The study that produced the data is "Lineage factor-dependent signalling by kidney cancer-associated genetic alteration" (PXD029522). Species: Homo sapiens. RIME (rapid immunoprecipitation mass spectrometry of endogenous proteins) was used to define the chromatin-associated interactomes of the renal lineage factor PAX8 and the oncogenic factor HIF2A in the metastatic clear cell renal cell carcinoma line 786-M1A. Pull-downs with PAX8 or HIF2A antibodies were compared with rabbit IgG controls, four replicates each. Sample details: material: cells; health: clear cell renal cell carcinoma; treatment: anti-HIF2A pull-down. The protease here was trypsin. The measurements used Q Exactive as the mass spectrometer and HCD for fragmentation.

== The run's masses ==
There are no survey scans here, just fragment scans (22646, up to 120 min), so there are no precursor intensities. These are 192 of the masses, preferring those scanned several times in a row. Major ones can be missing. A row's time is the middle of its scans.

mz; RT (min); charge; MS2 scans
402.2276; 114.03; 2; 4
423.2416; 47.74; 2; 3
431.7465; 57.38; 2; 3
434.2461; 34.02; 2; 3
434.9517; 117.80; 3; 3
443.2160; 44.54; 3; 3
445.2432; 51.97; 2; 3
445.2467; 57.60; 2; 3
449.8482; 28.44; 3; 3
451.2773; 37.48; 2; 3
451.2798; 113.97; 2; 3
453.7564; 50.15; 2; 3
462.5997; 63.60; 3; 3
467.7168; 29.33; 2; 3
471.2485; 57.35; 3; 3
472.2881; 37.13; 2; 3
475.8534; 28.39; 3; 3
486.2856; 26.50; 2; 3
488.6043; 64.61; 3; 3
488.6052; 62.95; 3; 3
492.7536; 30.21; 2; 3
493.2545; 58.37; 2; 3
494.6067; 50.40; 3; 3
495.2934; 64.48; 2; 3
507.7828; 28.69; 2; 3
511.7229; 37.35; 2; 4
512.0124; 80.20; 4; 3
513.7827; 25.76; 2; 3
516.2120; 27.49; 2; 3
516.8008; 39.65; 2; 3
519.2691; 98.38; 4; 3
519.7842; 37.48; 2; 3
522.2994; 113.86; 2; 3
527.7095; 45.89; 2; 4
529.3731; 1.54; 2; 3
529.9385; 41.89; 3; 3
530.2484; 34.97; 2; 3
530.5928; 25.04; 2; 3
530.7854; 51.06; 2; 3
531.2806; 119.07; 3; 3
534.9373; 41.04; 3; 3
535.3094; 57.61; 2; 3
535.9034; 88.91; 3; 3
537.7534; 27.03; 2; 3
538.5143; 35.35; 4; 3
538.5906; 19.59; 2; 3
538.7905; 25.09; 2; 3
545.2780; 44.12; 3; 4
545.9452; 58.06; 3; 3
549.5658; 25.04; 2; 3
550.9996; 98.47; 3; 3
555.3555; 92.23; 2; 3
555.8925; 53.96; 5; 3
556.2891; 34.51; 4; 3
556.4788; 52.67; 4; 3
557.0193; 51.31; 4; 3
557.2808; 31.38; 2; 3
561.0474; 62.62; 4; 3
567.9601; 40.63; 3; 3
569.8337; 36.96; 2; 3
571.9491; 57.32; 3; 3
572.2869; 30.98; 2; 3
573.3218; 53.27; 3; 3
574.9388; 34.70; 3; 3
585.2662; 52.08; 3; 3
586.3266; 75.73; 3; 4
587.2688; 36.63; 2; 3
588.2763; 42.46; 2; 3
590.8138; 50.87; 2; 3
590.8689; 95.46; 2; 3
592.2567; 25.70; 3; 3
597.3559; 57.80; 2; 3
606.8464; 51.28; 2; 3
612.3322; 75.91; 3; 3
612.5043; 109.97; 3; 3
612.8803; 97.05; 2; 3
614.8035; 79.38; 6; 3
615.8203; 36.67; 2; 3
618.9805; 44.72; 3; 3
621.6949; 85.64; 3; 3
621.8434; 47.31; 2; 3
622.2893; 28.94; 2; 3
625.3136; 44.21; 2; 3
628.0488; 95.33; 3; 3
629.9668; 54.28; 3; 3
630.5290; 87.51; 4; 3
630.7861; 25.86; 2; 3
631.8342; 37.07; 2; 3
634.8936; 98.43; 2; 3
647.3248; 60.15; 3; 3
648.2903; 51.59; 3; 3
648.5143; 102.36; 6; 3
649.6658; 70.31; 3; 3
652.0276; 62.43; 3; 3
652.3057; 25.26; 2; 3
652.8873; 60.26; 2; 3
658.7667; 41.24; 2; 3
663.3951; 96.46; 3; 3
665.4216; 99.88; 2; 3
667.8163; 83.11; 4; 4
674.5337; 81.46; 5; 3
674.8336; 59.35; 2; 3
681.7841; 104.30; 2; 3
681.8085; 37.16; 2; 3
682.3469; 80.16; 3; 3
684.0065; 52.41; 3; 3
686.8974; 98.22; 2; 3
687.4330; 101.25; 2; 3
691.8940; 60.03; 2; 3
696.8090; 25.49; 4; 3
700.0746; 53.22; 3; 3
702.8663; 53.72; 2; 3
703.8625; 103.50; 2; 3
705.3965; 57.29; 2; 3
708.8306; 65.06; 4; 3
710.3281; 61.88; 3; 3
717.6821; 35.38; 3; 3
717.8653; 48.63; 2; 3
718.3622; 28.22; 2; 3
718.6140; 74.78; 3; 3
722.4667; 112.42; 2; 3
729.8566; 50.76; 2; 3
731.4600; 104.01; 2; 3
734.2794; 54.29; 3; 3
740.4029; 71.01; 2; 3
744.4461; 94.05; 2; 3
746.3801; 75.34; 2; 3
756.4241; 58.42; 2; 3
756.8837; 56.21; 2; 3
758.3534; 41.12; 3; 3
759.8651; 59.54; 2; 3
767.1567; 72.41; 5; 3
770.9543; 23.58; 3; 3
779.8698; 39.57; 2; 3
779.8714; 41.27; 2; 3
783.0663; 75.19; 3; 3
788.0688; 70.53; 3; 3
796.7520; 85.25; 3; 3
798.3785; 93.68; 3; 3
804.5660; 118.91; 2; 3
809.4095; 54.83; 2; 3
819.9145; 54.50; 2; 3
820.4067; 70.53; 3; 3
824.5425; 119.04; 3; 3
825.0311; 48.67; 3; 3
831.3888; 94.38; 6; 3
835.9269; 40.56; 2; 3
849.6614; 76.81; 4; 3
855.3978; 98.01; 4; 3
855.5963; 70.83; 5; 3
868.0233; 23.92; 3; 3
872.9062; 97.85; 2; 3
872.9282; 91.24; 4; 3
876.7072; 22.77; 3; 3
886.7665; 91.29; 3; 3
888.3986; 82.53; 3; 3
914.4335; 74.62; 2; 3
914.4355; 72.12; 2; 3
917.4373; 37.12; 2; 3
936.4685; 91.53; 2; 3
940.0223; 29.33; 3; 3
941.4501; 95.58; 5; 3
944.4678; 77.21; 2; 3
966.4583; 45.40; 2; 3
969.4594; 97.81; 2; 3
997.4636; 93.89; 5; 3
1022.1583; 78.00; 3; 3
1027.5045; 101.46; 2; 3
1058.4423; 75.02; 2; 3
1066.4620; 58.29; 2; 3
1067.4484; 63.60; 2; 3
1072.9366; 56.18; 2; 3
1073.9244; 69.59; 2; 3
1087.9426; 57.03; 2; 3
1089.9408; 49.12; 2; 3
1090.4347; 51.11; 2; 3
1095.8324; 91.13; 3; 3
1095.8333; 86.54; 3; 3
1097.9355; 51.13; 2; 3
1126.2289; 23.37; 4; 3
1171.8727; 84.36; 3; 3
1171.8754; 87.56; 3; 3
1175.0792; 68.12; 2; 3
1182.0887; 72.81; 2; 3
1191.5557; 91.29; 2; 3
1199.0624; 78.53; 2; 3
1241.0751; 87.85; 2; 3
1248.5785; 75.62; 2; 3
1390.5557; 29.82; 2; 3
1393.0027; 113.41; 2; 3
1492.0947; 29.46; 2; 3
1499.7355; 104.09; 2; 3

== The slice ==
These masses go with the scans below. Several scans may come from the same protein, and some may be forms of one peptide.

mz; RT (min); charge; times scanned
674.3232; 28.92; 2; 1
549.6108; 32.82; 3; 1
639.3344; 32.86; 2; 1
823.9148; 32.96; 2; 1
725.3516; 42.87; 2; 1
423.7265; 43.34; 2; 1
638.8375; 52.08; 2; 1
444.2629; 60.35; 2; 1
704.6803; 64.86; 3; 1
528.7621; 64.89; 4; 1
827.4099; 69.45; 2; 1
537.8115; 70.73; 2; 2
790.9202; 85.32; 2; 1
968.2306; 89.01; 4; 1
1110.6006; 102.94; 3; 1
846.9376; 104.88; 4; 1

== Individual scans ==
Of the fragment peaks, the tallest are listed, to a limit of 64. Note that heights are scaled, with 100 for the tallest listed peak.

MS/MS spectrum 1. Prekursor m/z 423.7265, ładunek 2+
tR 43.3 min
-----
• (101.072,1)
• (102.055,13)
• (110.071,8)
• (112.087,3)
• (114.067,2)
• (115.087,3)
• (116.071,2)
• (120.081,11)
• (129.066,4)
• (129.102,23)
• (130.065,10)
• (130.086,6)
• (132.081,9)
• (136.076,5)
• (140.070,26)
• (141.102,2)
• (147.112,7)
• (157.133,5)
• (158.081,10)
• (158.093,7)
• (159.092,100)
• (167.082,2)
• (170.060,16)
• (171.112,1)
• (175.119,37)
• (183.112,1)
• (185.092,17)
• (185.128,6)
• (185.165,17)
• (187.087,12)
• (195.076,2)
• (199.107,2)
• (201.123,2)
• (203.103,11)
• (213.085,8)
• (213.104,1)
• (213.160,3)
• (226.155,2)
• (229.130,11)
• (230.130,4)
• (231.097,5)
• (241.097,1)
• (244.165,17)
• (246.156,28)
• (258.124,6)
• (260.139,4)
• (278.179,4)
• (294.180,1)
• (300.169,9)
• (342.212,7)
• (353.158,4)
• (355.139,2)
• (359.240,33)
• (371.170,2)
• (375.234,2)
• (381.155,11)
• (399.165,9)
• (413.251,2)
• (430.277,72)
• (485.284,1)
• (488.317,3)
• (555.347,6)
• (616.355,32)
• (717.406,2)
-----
Possible sequences:
  ETWALAR [0.99]
Protein: Ankyrin repeat and SAM domain-containing protein 3 (ANKS3, Q6ZW76)
Annotated peaks: 175.119 -> y1; 246.156 -> y2; 359.240 -> y3; 430.277 -> y4; 616.355 -> y5; 717.406 -> y6; 231.097 -> b2; 158.093 -> y1-NH3; 229.130 -> y2-NH3; 342.212 -> y3-NH3; 413.251 -> y4-NH3; 300.169 -> y5-NH3²⁺; 213.085 -> b2-H2O; 399.165 -> b3-H2O; 102.055 -> a1; 203.103 -> a2; 157.133 -> int. AL-CO; 185.128 -> int. AL; 230.130 -> int. WA-CO; 258.124 -> int. WA; 112.087 -> immonium R-NH3; 159.092 -> immonium W

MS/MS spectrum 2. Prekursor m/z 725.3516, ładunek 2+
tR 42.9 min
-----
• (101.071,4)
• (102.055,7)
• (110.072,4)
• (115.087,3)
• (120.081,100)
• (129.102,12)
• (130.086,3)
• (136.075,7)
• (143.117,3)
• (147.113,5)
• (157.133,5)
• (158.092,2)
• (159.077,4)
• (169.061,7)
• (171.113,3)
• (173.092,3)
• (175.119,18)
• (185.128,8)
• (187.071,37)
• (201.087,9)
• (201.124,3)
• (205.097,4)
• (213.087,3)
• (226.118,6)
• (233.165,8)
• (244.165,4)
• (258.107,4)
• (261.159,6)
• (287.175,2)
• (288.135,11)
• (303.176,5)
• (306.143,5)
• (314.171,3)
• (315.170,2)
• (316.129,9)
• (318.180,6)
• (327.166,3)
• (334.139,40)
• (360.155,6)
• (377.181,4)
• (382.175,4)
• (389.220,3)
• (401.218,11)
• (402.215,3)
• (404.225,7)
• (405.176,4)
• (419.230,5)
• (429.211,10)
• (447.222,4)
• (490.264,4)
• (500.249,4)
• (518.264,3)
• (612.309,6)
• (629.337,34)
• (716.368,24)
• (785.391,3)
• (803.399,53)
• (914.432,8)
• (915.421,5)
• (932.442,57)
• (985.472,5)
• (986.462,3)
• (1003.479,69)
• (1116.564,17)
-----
Possible sequences:
  EGFLAESSPQTQR [0.99]
Protein: Ankyrin repeat and SAM domain-containing protein 3 (ANKS3, Q6ZW76)
Annotated peaks: 175.119 -> y1; 303.176 -> y2; 404.225 -> y3; 629.337 -> y5; 716.368 -> y6; 803.399 -> y7; 932.442 -> y8; 1003.479 -> y9; 1116.564 -> y10; 187.071 -> b2; 334.139 -> b3; 447.222 -> b4; 518.264 -> b5; 158.092 -> y1-NH3; 612.309 -> y5-NH3; 785.391 -> y7-H2O; 914.432 -> y8-H2O; 915.421 -> y8-NH3; 985.472 -> y9-H2O; 169.061 -> b2-H2O; 316.129 -> b3-H2O; 429.211 -> b4-H2O; 500.249 -> b5-H2O; 102.055 -> a1; 159.077 -> a2; 306.143 -> a3; 419.230 -> a4; 490.264 -> a5; 157.133 -> int. LA-CO; 173.092 -> int. AE-CO; 185.128 -> int. LA; 201.087 -> int. AE; 205.097 -> int. GF; 226.118 -> int. PQ; 233.165 -> int. FL-CO; 261.159 -> int. FL; 314.171 -> int. LAE; 318.180 -> int. GFL; 327.166 -> int. PQT; 389.220 -> int. GFLA; 101.071 -> immonium Q; 120.081 -> immonium F

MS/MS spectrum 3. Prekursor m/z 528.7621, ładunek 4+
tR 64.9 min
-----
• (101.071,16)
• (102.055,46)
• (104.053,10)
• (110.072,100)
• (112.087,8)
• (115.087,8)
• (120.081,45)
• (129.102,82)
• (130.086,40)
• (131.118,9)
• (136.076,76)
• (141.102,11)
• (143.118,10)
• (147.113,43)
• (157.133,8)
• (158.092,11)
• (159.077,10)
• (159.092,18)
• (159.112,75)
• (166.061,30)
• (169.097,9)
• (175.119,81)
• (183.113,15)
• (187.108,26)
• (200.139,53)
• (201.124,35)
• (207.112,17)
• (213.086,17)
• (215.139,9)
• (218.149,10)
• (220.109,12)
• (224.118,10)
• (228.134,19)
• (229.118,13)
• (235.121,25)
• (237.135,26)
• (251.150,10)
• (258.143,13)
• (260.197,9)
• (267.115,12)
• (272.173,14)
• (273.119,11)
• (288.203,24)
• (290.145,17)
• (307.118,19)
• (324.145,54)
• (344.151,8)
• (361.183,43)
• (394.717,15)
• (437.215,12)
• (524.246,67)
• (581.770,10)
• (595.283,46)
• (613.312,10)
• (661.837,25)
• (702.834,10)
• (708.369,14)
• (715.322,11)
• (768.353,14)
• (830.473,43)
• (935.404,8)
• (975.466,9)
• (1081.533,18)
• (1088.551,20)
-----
Possible sequences:
  WHSSARPPGDALELAYADR [0.90]
Protein: Ankyrin repeat and SAM domain-containing protein 3 (ANKS3, Q6ZW76)
Annotated peaks: 175.119 -> y1; 290.145 -> y2; 361.183 -> y3; 524.246 -> y4; 595.283 -> y5; 708.369 -> y6; 324.145 -> b2; 581.770 -> b11²⁺; 702.834 -> b13²⁺; 158.092 -> y1-NH3; 273.119 -> y2-NH3; 102.055 -> immonium E; 110.072 -> immonium H; 112.087 -> immonium R-NH3; 136.076 -> immonium Y; 159.092 -> immonium W

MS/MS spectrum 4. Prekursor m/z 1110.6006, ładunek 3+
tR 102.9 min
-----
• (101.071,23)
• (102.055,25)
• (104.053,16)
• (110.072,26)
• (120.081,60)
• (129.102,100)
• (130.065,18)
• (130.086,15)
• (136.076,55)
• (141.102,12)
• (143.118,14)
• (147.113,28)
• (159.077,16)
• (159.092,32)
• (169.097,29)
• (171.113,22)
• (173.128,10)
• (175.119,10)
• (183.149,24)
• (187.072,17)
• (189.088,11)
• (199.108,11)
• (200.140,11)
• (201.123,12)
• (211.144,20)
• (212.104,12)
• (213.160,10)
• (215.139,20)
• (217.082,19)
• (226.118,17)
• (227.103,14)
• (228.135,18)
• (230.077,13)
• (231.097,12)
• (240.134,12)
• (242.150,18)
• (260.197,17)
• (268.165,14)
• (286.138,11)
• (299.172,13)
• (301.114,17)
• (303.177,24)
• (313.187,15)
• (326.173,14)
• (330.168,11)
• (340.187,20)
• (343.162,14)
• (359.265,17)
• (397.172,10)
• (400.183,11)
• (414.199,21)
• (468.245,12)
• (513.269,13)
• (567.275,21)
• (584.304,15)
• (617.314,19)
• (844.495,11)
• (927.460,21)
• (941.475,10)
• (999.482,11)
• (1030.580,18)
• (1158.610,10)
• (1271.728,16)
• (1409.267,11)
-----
Possible sequences:
  VADNLAIQLAAVTEDKYEILQSVDDAAIVIK selected as M+1 [0.60]
  VADNLAIQ(deam)LAAVTEDKYEILQSVDDAAIVIK [0.25]
Protein: Interleukin enhancer-binding factor 3 (ILF3, Q12906)
Annotated peaks (top candidate): 147.113 -> y1; 260.197 -> y2; 359.265 -> y3; 1030.580 -> y10; 1271.728 -> y12; 171.113 -> b2; 286.138 -> b3; 400.183 -> b4; 513.269 -> b5; 584.304 -> b6; 129.102 -> y1-H2O; 130.086 -> y1-NH3; 567.275 -> b6-NH3; 143.118 -> a2; 242.150 -> int. AAV; 299.172 -> int. NLA; 301.114 -> int. ADN; 313.187 -> int. AIQ; 330.168 -> int. VTE; 343.162 -> int. DNL; 414.199 -> int. ADNL; 101.071 -> immonium Q; 102.055 -> immonium E; 136.076 -> immonium Y

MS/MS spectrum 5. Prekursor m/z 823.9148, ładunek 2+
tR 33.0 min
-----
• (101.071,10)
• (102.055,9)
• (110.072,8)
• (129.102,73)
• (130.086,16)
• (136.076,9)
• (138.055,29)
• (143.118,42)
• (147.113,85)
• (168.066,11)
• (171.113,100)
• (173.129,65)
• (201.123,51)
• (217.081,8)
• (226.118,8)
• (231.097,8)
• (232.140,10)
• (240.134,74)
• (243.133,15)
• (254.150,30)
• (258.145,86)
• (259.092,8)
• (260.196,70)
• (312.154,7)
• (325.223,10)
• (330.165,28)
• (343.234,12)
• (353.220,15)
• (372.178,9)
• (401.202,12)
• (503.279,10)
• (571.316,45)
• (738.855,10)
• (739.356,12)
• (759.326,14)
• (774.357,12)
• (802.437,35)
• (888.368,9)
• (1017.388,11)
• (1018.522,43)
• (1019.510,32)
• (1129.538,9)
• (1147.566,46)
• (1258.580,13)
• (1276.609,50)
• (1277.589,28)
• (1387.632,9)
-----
Possible sequences:
  VASLEESEGNKQDLK [0.99]
Protein: Cytoskeleton-associated protein 4 (CKAP4, Q07065)
Annotated peaks: 147.113 -> y1; 260.196 -> y2; 503.279 -> y4; 802.437 -> y7; 1018.522 -> y9; 1147.566 -> y10; 1276.609 -> y11; 738.855 -> y13²⁺; 171.113 -> b2; 258.145 -> b3; 1387.632 -> b13; 129.102 -> y1-H2O; 130.086 -> y1-NH3; 1129.538 -> y10-H2O; 1258.580 -> y11-H2O; 240.134 -> b3-H2O; 353.220 -> b4-H2O; 143.118 -> a2; 173.129 -> int. SL-CO; 201.123 -> int. SL; 217.081 -> int. ES; 231.097 -> int. EE-CO; 243.133 -> int. LE; 259.092 -> int. EE; 312.154 -> int. SLE-H2O; 330.165 -> int. SLE; 372.178 -> int. LEE; 401.202 -> int. ASLE; 101.071 -> immonium Q; 102.055 -> immonium E; 739.356 -> y13²⁺ M+1

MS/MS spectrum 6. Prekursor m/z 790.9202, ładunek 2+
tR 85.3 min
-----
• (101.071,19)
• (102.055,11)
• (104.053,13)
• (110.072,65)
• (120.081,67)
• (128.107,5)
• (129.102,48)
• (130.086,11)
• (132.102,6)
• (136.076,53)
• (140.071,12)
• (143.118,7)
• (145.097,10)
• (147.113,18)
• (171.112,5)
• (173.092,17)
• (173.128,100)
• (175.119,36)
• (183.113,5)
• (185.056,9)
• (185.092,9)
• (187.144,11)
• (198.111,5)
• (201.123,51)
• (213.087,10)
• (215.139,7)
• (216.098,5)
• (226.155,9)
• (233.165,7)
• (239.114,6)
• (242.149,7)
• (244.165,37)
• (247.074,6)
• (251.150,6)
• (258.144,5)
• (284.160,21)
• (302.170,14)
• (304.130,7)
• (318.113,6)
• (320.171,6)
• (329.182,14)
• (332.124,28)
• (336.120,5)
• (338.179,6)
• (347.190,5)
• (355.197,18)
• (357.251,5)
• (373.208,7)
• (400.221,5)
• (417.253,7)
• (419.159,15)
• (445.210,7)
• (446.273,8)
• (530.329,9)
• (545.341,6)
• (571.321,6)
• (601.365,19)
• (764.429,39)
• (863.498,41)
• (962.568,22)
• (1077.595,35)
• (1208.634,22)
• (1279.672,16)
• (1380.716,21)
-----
Possible sequences:
  TVTAMDVVYALK(glut)R [0.90]
Protein: Histone H4 (H4C1, P62805)
Annotated peaks: 175.119 -> y1; 530.329 -> y3; 601.365 -> y4; 764.429 -> y5; 863.498 -> y6; 962.568 -> y7; 1077.595 -> y8; 1208.634 -> y9; 1279.672 -> y10; 1380.716 -> y11; 201.123 -> b2; 302.170 -> b3; 373.208 -> b4; 400.221 -> y2-NH3; 183.113 -> b2-H2O; 284.160 -> b3-H2O; 355.197 -> b4-H2O; 173.128 -> a2; 145.097 -> int. TA-CO; 173.092 -> int. TA; 247.074 -> int. MD; 304.130 -> int. TAM; 318.113 -> int. AMD; 419.159 -> int. TAMD; 445.210 -> int. MDVV; 104.053 -> immonium M; 136.076 -> immonium Y

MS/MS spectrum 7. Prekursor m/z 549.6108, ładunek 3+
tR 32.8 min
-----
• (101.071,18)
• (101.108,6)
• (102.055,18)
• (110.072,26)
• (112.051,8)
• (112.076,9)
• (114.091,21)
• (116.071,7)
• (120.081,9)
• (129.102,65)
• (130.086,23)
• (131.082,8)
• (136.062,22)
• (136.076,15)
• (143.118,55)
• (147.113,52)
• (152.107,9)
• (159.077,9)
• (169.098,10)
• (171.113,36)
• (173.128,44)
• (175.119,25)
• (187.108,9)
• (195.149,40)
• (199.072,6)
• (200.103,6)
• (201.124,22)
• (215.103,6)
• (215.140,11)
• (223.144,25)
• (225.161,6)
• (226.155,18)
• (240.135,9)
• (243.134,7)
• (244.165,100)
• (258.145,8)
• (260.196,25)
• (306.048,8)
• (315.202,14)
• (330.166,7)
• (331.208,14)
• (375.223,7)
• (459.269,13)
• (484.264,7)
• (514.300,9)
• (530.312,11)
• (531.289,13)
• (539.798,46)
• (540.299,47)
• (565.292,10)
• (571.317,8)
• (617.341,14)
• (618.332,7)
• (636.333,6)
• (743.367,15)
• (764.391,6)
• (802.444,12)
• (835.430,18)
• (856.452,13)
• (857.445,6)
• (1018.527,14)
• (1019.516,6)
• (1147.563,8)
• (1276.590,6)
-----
The same neutral mass as scan 5, in a different charge state and at about the same time. Shared peaks include that scan's b2, b3, y1, y2, y7, y9, y10 and y11.
Possible sequences:
  VASLEESEGNKQDLK [0.99]
Protein: Cytoskeleton-associated protein 4 (CKAP4, Q07065)
Annotated peaks: 147.113 -> y1; 260.196 -> y2; 375.223 -> y3; 802.444 -> y7; 1018.527 -> y9; 1147.563 -> y10; 1276.590 -> y11; 171.113 -> b2; 258.145 -> b3; 129.102 -> y1-H2O; 130.086 -> y1-NH3; 240.135 -> b3-H2O; 143.118 -> a2; 330.166 -> int. SLE; 101.071 -> immonium Q; 101.108 -> immonium K; 102.055 -> immonium E

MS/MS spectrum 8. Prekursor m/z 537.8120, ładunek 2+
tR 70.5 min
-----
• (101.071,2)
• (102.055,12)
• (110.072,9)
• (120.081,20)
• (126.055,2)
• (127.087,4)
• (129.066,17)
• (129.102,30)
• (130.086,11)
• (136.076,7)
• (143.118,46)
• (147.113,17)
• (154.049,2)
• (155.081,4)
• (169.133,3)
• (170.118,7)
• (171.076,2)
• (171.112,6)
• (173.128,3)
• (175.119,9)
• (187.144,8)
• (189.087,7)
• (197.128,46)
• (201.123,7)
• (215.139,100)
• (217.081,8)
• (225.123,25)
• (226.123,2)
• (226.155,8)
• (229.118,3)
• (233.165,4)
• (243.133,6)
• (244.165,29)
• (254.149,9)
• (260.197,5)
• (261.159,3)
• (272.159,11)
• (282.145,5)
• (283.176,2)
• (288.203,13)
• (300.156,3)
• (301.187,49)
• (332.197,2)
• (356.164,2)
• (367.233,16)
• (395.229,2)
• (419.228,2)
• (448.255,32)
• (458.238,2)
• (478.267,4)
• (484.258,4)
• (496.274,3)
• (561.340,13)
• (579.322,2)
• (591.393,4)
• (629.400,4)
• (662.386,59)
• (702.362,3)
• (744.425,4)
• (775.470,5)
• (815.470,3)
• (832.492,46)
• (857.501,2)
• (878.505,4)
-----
Possible sequences:
  EIGITLFGPK [0.99]
Protein: Ankyrin repeat and SAM domain-containing protein 3 (ANKS3, Q6ZW76)
Annotated peaks: 147.113 -> y1; 244.165 -> y2; 301.187 -> y3; 448.255 -> y4; 561.340 -> y5; 662.386 -> y6; 775.470 -> y7; 832.492 -> y8; 243.133 -> b2; 300.156 -> b3; 129.102 -> y1-H2O; 130.086 -> y1-NH3; 226.155 -> y2-H2O; 283.176 -> y3-H2O; 815.470 -> y8-NH3; 225.123 -> b2-H2O; 282.145 -> b3-H2O; 395.229 -> b4-H2O; 496.274 -> b5-H2O; 102.055 -> a1; 215.139 -> a2; 272.159 -> a3; 127.087 -> int. GP-CO; 143.118 -> int. IG-CO; 155.081 -> int. GP; 171.112 -> int. IG; 233.165 -> int. LF-CO; 261.159 -> int. LF; 419.228 -> int. TLFG; 120.081 -> immonium F

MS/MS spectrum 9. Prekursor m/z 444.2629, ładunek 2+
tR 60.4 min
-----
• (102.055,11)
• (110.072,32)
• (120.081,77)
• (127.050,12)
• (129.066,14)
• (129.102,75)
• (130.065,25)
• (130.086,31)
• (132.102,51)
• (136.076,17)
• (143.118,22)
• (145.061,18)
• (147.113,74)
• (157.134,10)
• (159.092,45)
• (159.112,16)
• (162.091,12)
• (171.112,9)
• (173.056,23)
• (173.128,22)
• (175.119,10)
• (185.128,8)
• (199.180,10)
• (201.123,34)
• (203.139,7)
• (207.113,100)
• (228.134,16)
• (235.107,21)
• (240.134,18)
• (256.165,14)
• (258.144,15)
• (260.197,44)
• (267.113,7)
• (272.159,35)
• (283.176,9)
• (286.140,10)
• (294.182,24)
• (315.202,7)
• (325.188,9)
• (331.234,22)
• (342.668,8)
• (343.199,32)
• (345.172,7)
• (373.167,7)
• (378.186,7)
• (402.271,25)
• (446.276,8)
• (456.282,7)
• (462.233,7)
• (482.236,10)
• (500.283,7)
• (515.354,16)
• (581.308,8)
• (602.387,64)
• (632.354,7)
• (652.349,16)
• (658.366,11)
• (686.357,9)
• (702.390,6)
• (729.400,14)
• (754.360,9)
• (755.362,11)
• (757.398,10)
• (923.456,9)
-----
Possible sequences:
  GITALDGLK [0.75]
Protein: APRG1 tumor suppressor candidate (APRG1, Q8IVJ8), if the peptide is right
Annotated peaks: 147.113 -> y1; 260.197 -> y2; 171.112 -> b2; 272.159 -> b3; 343.199 -> b4; 456.282 -> b5; 129.102 -> y1-H2O; 130.086 -> y1-NH3; 325.188 -> b4-H2O; 143.118 -> a2; 315.202 -> a4

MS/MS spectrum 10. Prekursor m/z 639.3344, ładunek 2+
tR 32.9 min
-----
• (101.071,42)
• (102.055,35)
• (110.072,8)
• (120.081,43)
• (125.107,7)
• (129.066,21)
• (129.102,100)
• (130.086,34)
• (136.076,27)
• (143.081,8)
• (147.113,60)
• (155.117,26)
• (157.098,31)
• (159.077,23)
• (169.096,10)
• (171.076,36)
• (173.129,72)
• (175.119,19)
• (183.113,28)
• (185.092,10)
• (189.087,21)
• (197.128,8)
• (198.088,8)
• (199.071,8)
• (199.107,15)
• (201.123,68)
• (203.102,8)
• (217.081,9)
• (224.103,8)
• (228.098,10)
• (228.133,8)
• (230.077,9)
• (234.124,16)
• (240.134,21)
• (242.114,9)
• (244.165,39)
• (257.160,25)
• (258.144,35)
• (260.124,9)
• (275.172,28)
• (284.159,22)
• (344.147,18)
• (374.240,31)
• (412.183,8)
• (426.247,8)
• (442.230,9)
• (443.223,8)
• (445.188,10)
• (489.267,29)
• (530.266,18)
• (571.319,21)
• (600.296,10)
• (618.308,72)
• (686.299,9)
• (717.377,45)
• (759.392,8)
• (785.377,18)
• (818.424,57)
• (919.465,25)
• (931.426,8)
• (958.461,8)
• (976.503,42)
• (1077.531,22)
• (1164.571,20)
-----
Possible sequences:
  LSTGTTVEDVQK [0.99]
Protein: Pleckstrin homology-like domain family B member 2 (PHLDB2, Q86SQ0)
Annotated peaks: 147.113 -> y1; 275.172 -> y2; 374.240 -> y3; 489.267 -> y4; 618.308 -> y5; 717.377 -> y6; 818.424 -> y7; 919.465 -> y8; 976.503 -> y9; 1077.531 -> y10; 1164.571 -> y11; 201.123 -> b2; 129.102 -> y1-H2O; 130.086 -> y1-NH3; 257.160 -> y2-H2O; 258.144 -> y2-NH3; 600.296 -> y5-H2O; 530.266 -> y10-H2O²⁺; 183.113 -> b2-H2O; 284.159 -> b3-H2O; 442.230 -> b5-H2O; 173.129 -> a2; 159.077 -> int. TG; 171.076 -> int. ST-H2O; 185.092 -> int. TT-H2O; 189.087 -> int. ST; 203.102 -> int. TT; 228.133 -> int. VQ; 242.114 -> int. TGT-H2O; 260.124 -> int. TGT; 344.147 -> int. VED; 101.071 -> immonium Q; 102.055 -> immonium E

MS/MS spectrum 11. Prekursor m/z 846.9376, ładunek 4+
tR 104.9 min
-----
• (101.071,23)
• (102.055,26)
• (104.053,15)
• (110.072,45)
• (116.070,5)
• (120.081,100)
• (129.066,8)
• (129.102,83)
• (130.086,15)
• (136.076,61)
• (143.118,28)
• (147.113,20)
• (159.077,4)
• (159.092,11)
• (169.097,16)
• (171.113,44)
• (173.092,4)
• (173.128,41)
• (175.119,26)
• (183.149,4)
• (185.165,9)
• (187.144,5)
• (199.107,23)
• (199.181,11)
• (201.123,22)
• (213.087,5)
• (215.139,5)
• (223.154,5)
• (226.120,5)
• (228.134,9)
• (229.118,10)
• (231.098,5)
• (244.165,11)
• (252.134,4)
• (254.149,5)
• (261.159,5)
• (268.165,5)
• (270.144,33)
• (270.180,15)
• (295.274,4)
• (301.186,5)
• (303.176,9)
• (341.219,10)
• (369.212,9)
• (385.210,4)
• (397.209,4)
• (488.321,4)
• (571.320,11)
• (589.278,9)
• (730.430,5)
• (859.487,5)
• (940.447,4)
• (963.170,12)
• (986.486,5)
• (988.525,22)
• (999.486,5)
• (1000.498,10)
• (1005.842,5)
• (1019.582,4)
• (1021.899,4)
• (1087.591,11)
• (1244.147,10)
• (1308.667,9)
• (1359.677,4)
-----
Possible sequences: unidentified

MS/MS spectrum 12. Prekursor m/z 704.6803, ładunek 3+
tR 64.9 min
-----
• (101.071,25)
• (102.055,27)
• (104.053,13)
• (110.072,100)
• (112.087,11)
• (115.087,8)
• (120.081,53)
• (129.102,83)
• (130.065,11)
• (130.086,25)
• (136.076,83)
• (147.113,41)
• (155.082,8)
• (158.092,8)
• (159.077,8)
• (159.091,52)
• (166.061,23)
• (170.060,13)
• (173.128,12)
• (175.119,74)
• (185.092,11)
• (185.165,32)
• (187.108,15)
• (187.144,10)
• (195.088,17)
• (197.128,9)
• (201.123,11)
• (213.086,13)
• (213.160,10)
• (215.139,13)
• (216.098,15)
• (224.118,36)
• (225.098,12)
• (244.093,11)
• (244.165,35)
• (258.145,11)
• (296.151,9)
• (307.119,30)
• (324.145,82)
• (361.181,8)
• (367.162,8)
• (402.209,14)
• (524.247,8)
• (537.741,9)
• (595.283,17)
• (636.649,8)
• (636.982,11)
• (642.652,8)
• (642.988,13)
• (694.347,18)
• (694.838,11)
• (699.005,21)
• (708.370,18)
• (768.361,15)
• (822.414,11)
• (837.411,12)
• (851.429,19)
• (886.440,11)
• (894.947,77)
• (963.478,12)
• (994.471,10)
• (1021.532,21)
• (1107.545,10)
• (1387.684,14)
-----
The same neutral mass as scan 3, in a different charge state and at about the same time. Recurring here: scan 3's b2, y1, y3, y4, y5 and y6.
Possible sequences:
  WHSSARPPGDALELAYADR [0.99]
Protein: Ankyrin repeat and SAM domain-containing protein 3 (ANKS3, Q6ZW76)
Annotated peaks: 175.119 -> y1; 361.181 -> y3; 524.247 -> y4; 595.283 -> y5; 708.370 -> y6; 837.411 -> y7; 1021.532 -> y9; 1387.684 -> y13; 694.347 -> y13²⁺; 851.429 -> y16²⁺; 894.947 -> y17²⁺; 963.478 -> y18²⁺; 642.652 -> y18³⁺; 324.145 -> b2; 158.092 -> y1-NH3; 886.440 -> y17-NH3²⁺; 537.741 -> b10-NH3²⁺; 296.151 -> a2; 699.005 -> precursor-NH3³⁺; 155.082 -> int. PG; 159.077 -> int. SA; 225.098 -> int. HS; 244.093 -> int. GDA; 367.162 -> int. PPGD; 402.209 -> int. SSAR; 102.055 -> immonium E; 110.072 -> immonium H; 112.087 -> immonium R-NH3; 136.076 -> immonium Y; 159.091 -> immonium W; 642.988 -> y18³⁺ M+1

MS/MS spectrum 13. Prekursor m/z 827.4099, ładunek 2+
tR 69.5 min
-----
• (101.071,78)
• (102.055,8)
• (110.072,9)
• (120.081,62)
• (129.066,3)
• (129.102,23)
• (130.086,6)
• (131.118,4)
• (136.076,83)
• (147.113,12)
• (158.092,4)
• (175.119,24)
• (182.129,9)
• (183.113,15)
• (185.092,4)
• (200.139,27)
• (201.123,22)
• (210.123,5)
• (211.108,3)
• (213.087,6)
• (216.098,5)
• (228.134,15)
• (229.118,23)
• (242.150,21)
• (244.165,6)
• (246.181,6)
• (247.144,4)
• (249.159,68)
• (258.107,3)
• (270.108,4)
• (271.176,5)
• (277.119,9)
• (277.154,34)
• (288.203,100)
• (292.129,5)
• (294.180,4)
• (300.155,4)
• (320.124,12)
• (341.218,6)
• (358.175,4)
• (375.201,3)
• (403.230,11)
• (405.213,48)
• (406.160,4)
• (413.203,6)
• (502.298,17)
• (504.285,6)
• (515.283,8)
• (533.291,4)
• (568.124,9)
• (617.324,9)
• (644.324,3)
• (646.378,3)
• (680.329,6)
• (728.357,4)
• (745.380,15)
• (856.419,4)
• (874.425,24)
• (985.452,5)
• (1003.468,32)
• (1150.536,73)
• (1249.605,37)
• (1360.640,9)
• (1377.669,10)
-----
Possible sequences:
  YLQVFEEQDVDLR [0.99]
Protein: Ankyrin repeat and SAM domain-containing protein 3 (ANKS3, Q6ZW76)
Annotated peaks: 175.119 -> y1; 288.203 -> y2; 403.230 -> y3; 502.298 -> y4; 617.324 -> y5; 745.380 -> y6; 874.425 -> y7; 1003.468 -> y8; 1150.536 -> y9; 1249.605 -> y10; 1377.669 -> y11; 277.154 -> b2; 405.213 -> b3; 504.285 -> b4; 158.092 -> y1-NH3; 271.176 -> y2-NH3; 728.357 -> y6-NH3; 856.419 -> y7-H2O; 985.452 -> y8-H2O; 1360.640 -> y11-NH3; 680.329 -> y11-H2O²⁺; 249.159 -> a2; 200.139 -> int. QV-CO; 201.123 -> int. DL-CO; 228.134 -> int. QV; 229.118 -> int. DL; 242.150 -> int. LQ; 247.144 -> int. VF; 258.107 -> int. EQ; 277.119 -> int. FE; 341.218 -> int. LQV; 375.201 -> int. QVF; 406.160 -> int. FEE; 101.071 -> immonium Q; 102.055 -> immonium E; 120.081 -> immonium F; 136.076 -> immonium Y

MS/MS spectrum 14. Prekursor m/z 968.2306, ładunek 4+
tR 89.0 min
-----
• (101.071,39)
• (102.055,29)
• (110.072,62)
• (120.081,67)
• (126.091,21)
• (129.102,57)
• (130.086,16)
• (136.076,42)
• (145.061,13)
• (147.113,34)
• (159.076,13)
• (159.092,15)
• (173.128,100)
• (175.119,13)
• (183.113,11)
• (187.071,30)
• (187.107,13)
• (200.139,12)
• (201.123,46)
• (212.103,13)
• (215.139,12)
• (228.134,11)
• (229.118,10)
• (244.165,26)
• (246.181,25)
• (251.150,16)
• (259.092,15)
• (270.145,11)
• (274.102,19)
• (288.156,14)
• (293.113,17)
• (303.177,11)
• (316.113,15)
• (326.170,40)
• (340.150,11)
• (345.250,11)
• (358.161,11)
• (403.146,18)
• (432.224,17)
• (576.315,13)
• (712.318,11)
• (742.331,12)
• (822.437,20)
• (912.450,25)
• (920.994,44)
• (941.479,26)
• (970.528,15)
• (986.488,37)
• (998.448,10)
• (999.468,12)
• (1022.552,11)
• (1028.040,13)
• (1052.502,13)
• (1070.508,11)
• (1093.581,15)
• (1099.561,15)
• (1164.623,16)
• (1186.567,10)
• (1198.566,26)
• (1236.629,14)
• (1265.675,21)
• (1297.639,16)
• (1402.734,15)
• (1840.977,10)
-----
Possible sequences:
  SLSMWHGLGTQVSGEELDVPLDLHTAASIGQYEVVK selected as M+3 [0.90]
Protein: Ankyrin repeat and SAM domain-containing protein 3 (ANKS3, Q6ZW76)
Annotated peaks: 147.113 -> y1; 246.181 -> y2; 345.250 -> y3; 173.128 -> y3²⁺; 822.437 -> y7; 1022.552 -> y9; 1093.581 -> y10; 1164.623 -> y11; 1265.675 -> y12; 1402.734 -> y13; 1840.977 -> y17; 920.994 -> y17²⁺; 970.528 -> y18²⁺; 1028.040 -> y19²⁺; 201.123 -> b2; 288.156 -> b3; 742.331 -> b6; 1070.508 -> b10; 1198.566 -> b11; 1297.639 -> b12; 129.102 -> y1-H2O; 130.086 -> y1-NH3; 183.113 -> b2-H2O; 270.145 -> b3-H2O; 1052.502 -> b10-H2O; 145.061 -> int. SG; 159.076 -> int. GT; 187.071 -> int. GE; 187.107 -> int. VS; 200.139 -> int. QV-CO; 228.134 -> int. QV; 229.118 -> int. LD; 251.150 -> int. LH; 259.092 -> int. EE; 274.102 -> int. SGE; 293.113 -> int. YE; 316.113 -> int. GEE; 326.170 -> int. PLD; 340.150 -> int. ELD-H2O; 358.161 -> int. ELD; 403.146 -> int. SGEE; 576.315 -> int. PLDLH; 101.071 -> immonium Q; 102.055 -> immonium E; 110.072 -> immonium H; 136.076 -> immonium Y; 159.092 -> immonium W

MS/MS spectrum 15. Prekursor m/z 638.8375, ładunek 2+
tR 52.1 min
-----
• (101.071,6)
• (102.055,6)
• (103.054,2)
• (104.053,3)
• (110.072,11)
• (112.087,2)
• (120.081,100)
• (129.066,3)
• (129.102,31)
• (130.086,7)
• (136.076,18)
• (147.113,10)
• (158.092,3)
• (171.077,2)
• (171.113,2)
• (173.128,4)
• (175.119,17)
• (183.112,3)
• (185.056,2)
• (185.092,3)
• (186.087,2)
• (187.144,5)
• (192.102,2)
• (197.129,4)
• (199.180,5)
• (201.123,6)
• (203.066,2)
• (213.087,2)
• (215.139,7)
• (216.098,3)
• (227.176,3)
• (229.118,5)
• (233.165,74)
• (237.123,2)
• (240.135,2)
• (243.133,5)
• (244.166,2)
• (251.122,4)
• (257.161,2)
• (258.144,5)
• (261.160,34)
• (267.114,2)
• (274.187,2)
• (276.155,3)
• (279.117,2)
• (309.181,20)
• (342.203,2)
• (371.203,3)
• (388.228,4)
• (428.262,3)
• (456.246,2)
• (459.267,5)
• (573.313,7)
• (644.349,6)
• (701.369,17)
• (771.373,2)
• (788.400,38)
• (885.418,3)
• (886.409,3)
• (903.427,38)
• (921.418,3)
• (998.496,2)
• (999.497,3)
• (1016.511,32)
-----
Possible sequences:
  FLLDSGANANVR [0.99]
Protein: Ankyrin repeat and SAM domain-containing protein 3 (ANKS3, Q6ZW76)
Annotated peaks: 175.119 -> y1; 274.187 -> y2; 388.228 -> y3; 459.267 -> y4; 573.313 -> y5; 644.349 -> y6; 701.369 -> y7; 788.400 -> y8; 903.427 -> y9; 1016.511 -> y10; 261.160 -> b2; 158.092 -> y1-NH3; 257.161 -> y2-NH3; 371.203 -> y3-NH3; 771.373 -> y8-NH3; 885.418 -> y9-H2O; 886.409 -> y9-NH3; 998.496 -> y10-H2O; 233.165 -> a2; 101.071 -> int. GA-CO; 129.066 -> int. GA; 185.056 -> int. DS-H2O; 186.087 -> int. AN; 199.180 -> int. LL-CO; 201.123 -> int. LD-CO; 203.066 -> int. DS; 216.098 -> int. SGA; 227.176 -> int. LL; 229.118 -> int. LD; 342.203 -> int. LLD; 112.087 -> immonium R-NH3; 120.081 -> immonium F

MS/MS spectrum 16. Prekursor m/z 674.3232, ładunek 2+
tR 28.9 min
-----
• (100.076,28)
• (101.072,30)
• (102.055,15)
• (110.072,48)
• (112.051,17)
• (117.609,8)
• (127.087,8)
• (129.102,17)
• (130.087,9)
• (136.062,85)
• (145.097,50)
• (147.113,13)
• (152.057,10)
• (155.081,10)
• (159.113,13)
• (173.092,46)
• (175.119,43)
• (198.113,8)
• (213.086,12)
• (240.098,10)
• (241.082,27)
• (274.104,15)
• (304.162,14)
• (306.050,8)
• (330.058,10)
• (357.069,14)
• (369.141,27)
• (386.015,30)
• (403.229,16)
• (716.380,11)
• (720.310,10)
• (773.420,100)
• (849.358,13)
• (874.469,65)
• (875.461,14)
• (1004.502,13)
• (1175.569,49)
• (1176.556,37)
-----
Possible sequences:
  ATGDETGAK(glut)VER [0.90]
Protein: Small ribosomal subunit protein eS1 (RPS3A, P61247)
Annotated peaks: 175.119 -> y1; 304.162 -> y2; 403.229 -> y3; 716.380 -> y5; 773.420 -> y6; 874.469 -> y7; 1175.569 -> y10; 173.092 -> b2; 155.081 -> b2-H2O; 145.097 -> a2; 274.104 -> int. TGD; 102.055 -> immonium E

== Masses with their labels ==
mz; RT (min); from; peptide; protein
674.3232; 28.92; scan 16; ATGDETGAK(glut)VER; RPS3A
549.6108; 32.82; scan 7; VASLEESEGNKQDLK; CKAP4
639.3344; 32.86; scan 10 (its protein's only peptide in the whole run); LSTGTTVEDVQK; PHLDB2 (rests on one peptide)
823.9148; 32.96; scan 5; VASLEESEGNKQDLK; CKAP4
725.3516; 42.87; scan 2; EGFLAESSPQTQR; ANKS3
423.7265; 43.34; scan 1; ETWALAR; ANKS3
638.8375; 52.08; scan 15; FLLDSGANANVR; ANKS3
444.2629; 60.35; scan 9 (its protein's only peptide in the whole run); GITALDGLK (uncertain); APRG1, if the peptide is right (rests on one peptide)
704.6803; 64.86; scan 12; WHSSARPPGDALELAYADR; ANKS3
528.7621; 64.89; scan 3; WHSSARPPGDALELAYADR; ANKS3
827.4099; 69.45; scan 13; YLQVFEEQDVDLR; ANKS3
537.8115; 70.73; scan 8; EIGITLFGPK; ANKS3
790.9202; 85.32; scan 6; TVTAMDVVYALK(glut)R; H4C1
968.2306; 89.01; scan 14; SLSMWHGLGTQVSGEELDVPLDLHTAASIGQYEVVK selected as M+3; ANKS3
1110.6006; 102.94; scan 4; VADNLAIQLAAVTEDKYEILQSVDDAAIVIK selected as M+1 (modification uncertain); ILF3
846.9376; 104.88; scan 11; unassigned; -

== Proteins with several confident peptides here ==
- Scans 1, 2, 3, 8, 12, 13, 14 and 15: 7 peptides of Ankyrin repeat and SAM domain-containing protein 3 (ANKS3, Q6ZW76). These scans cover residues 17-52, 153-164, 409-421, 442-454, 466-475, 485-503 and 559-565 of its 656 residues.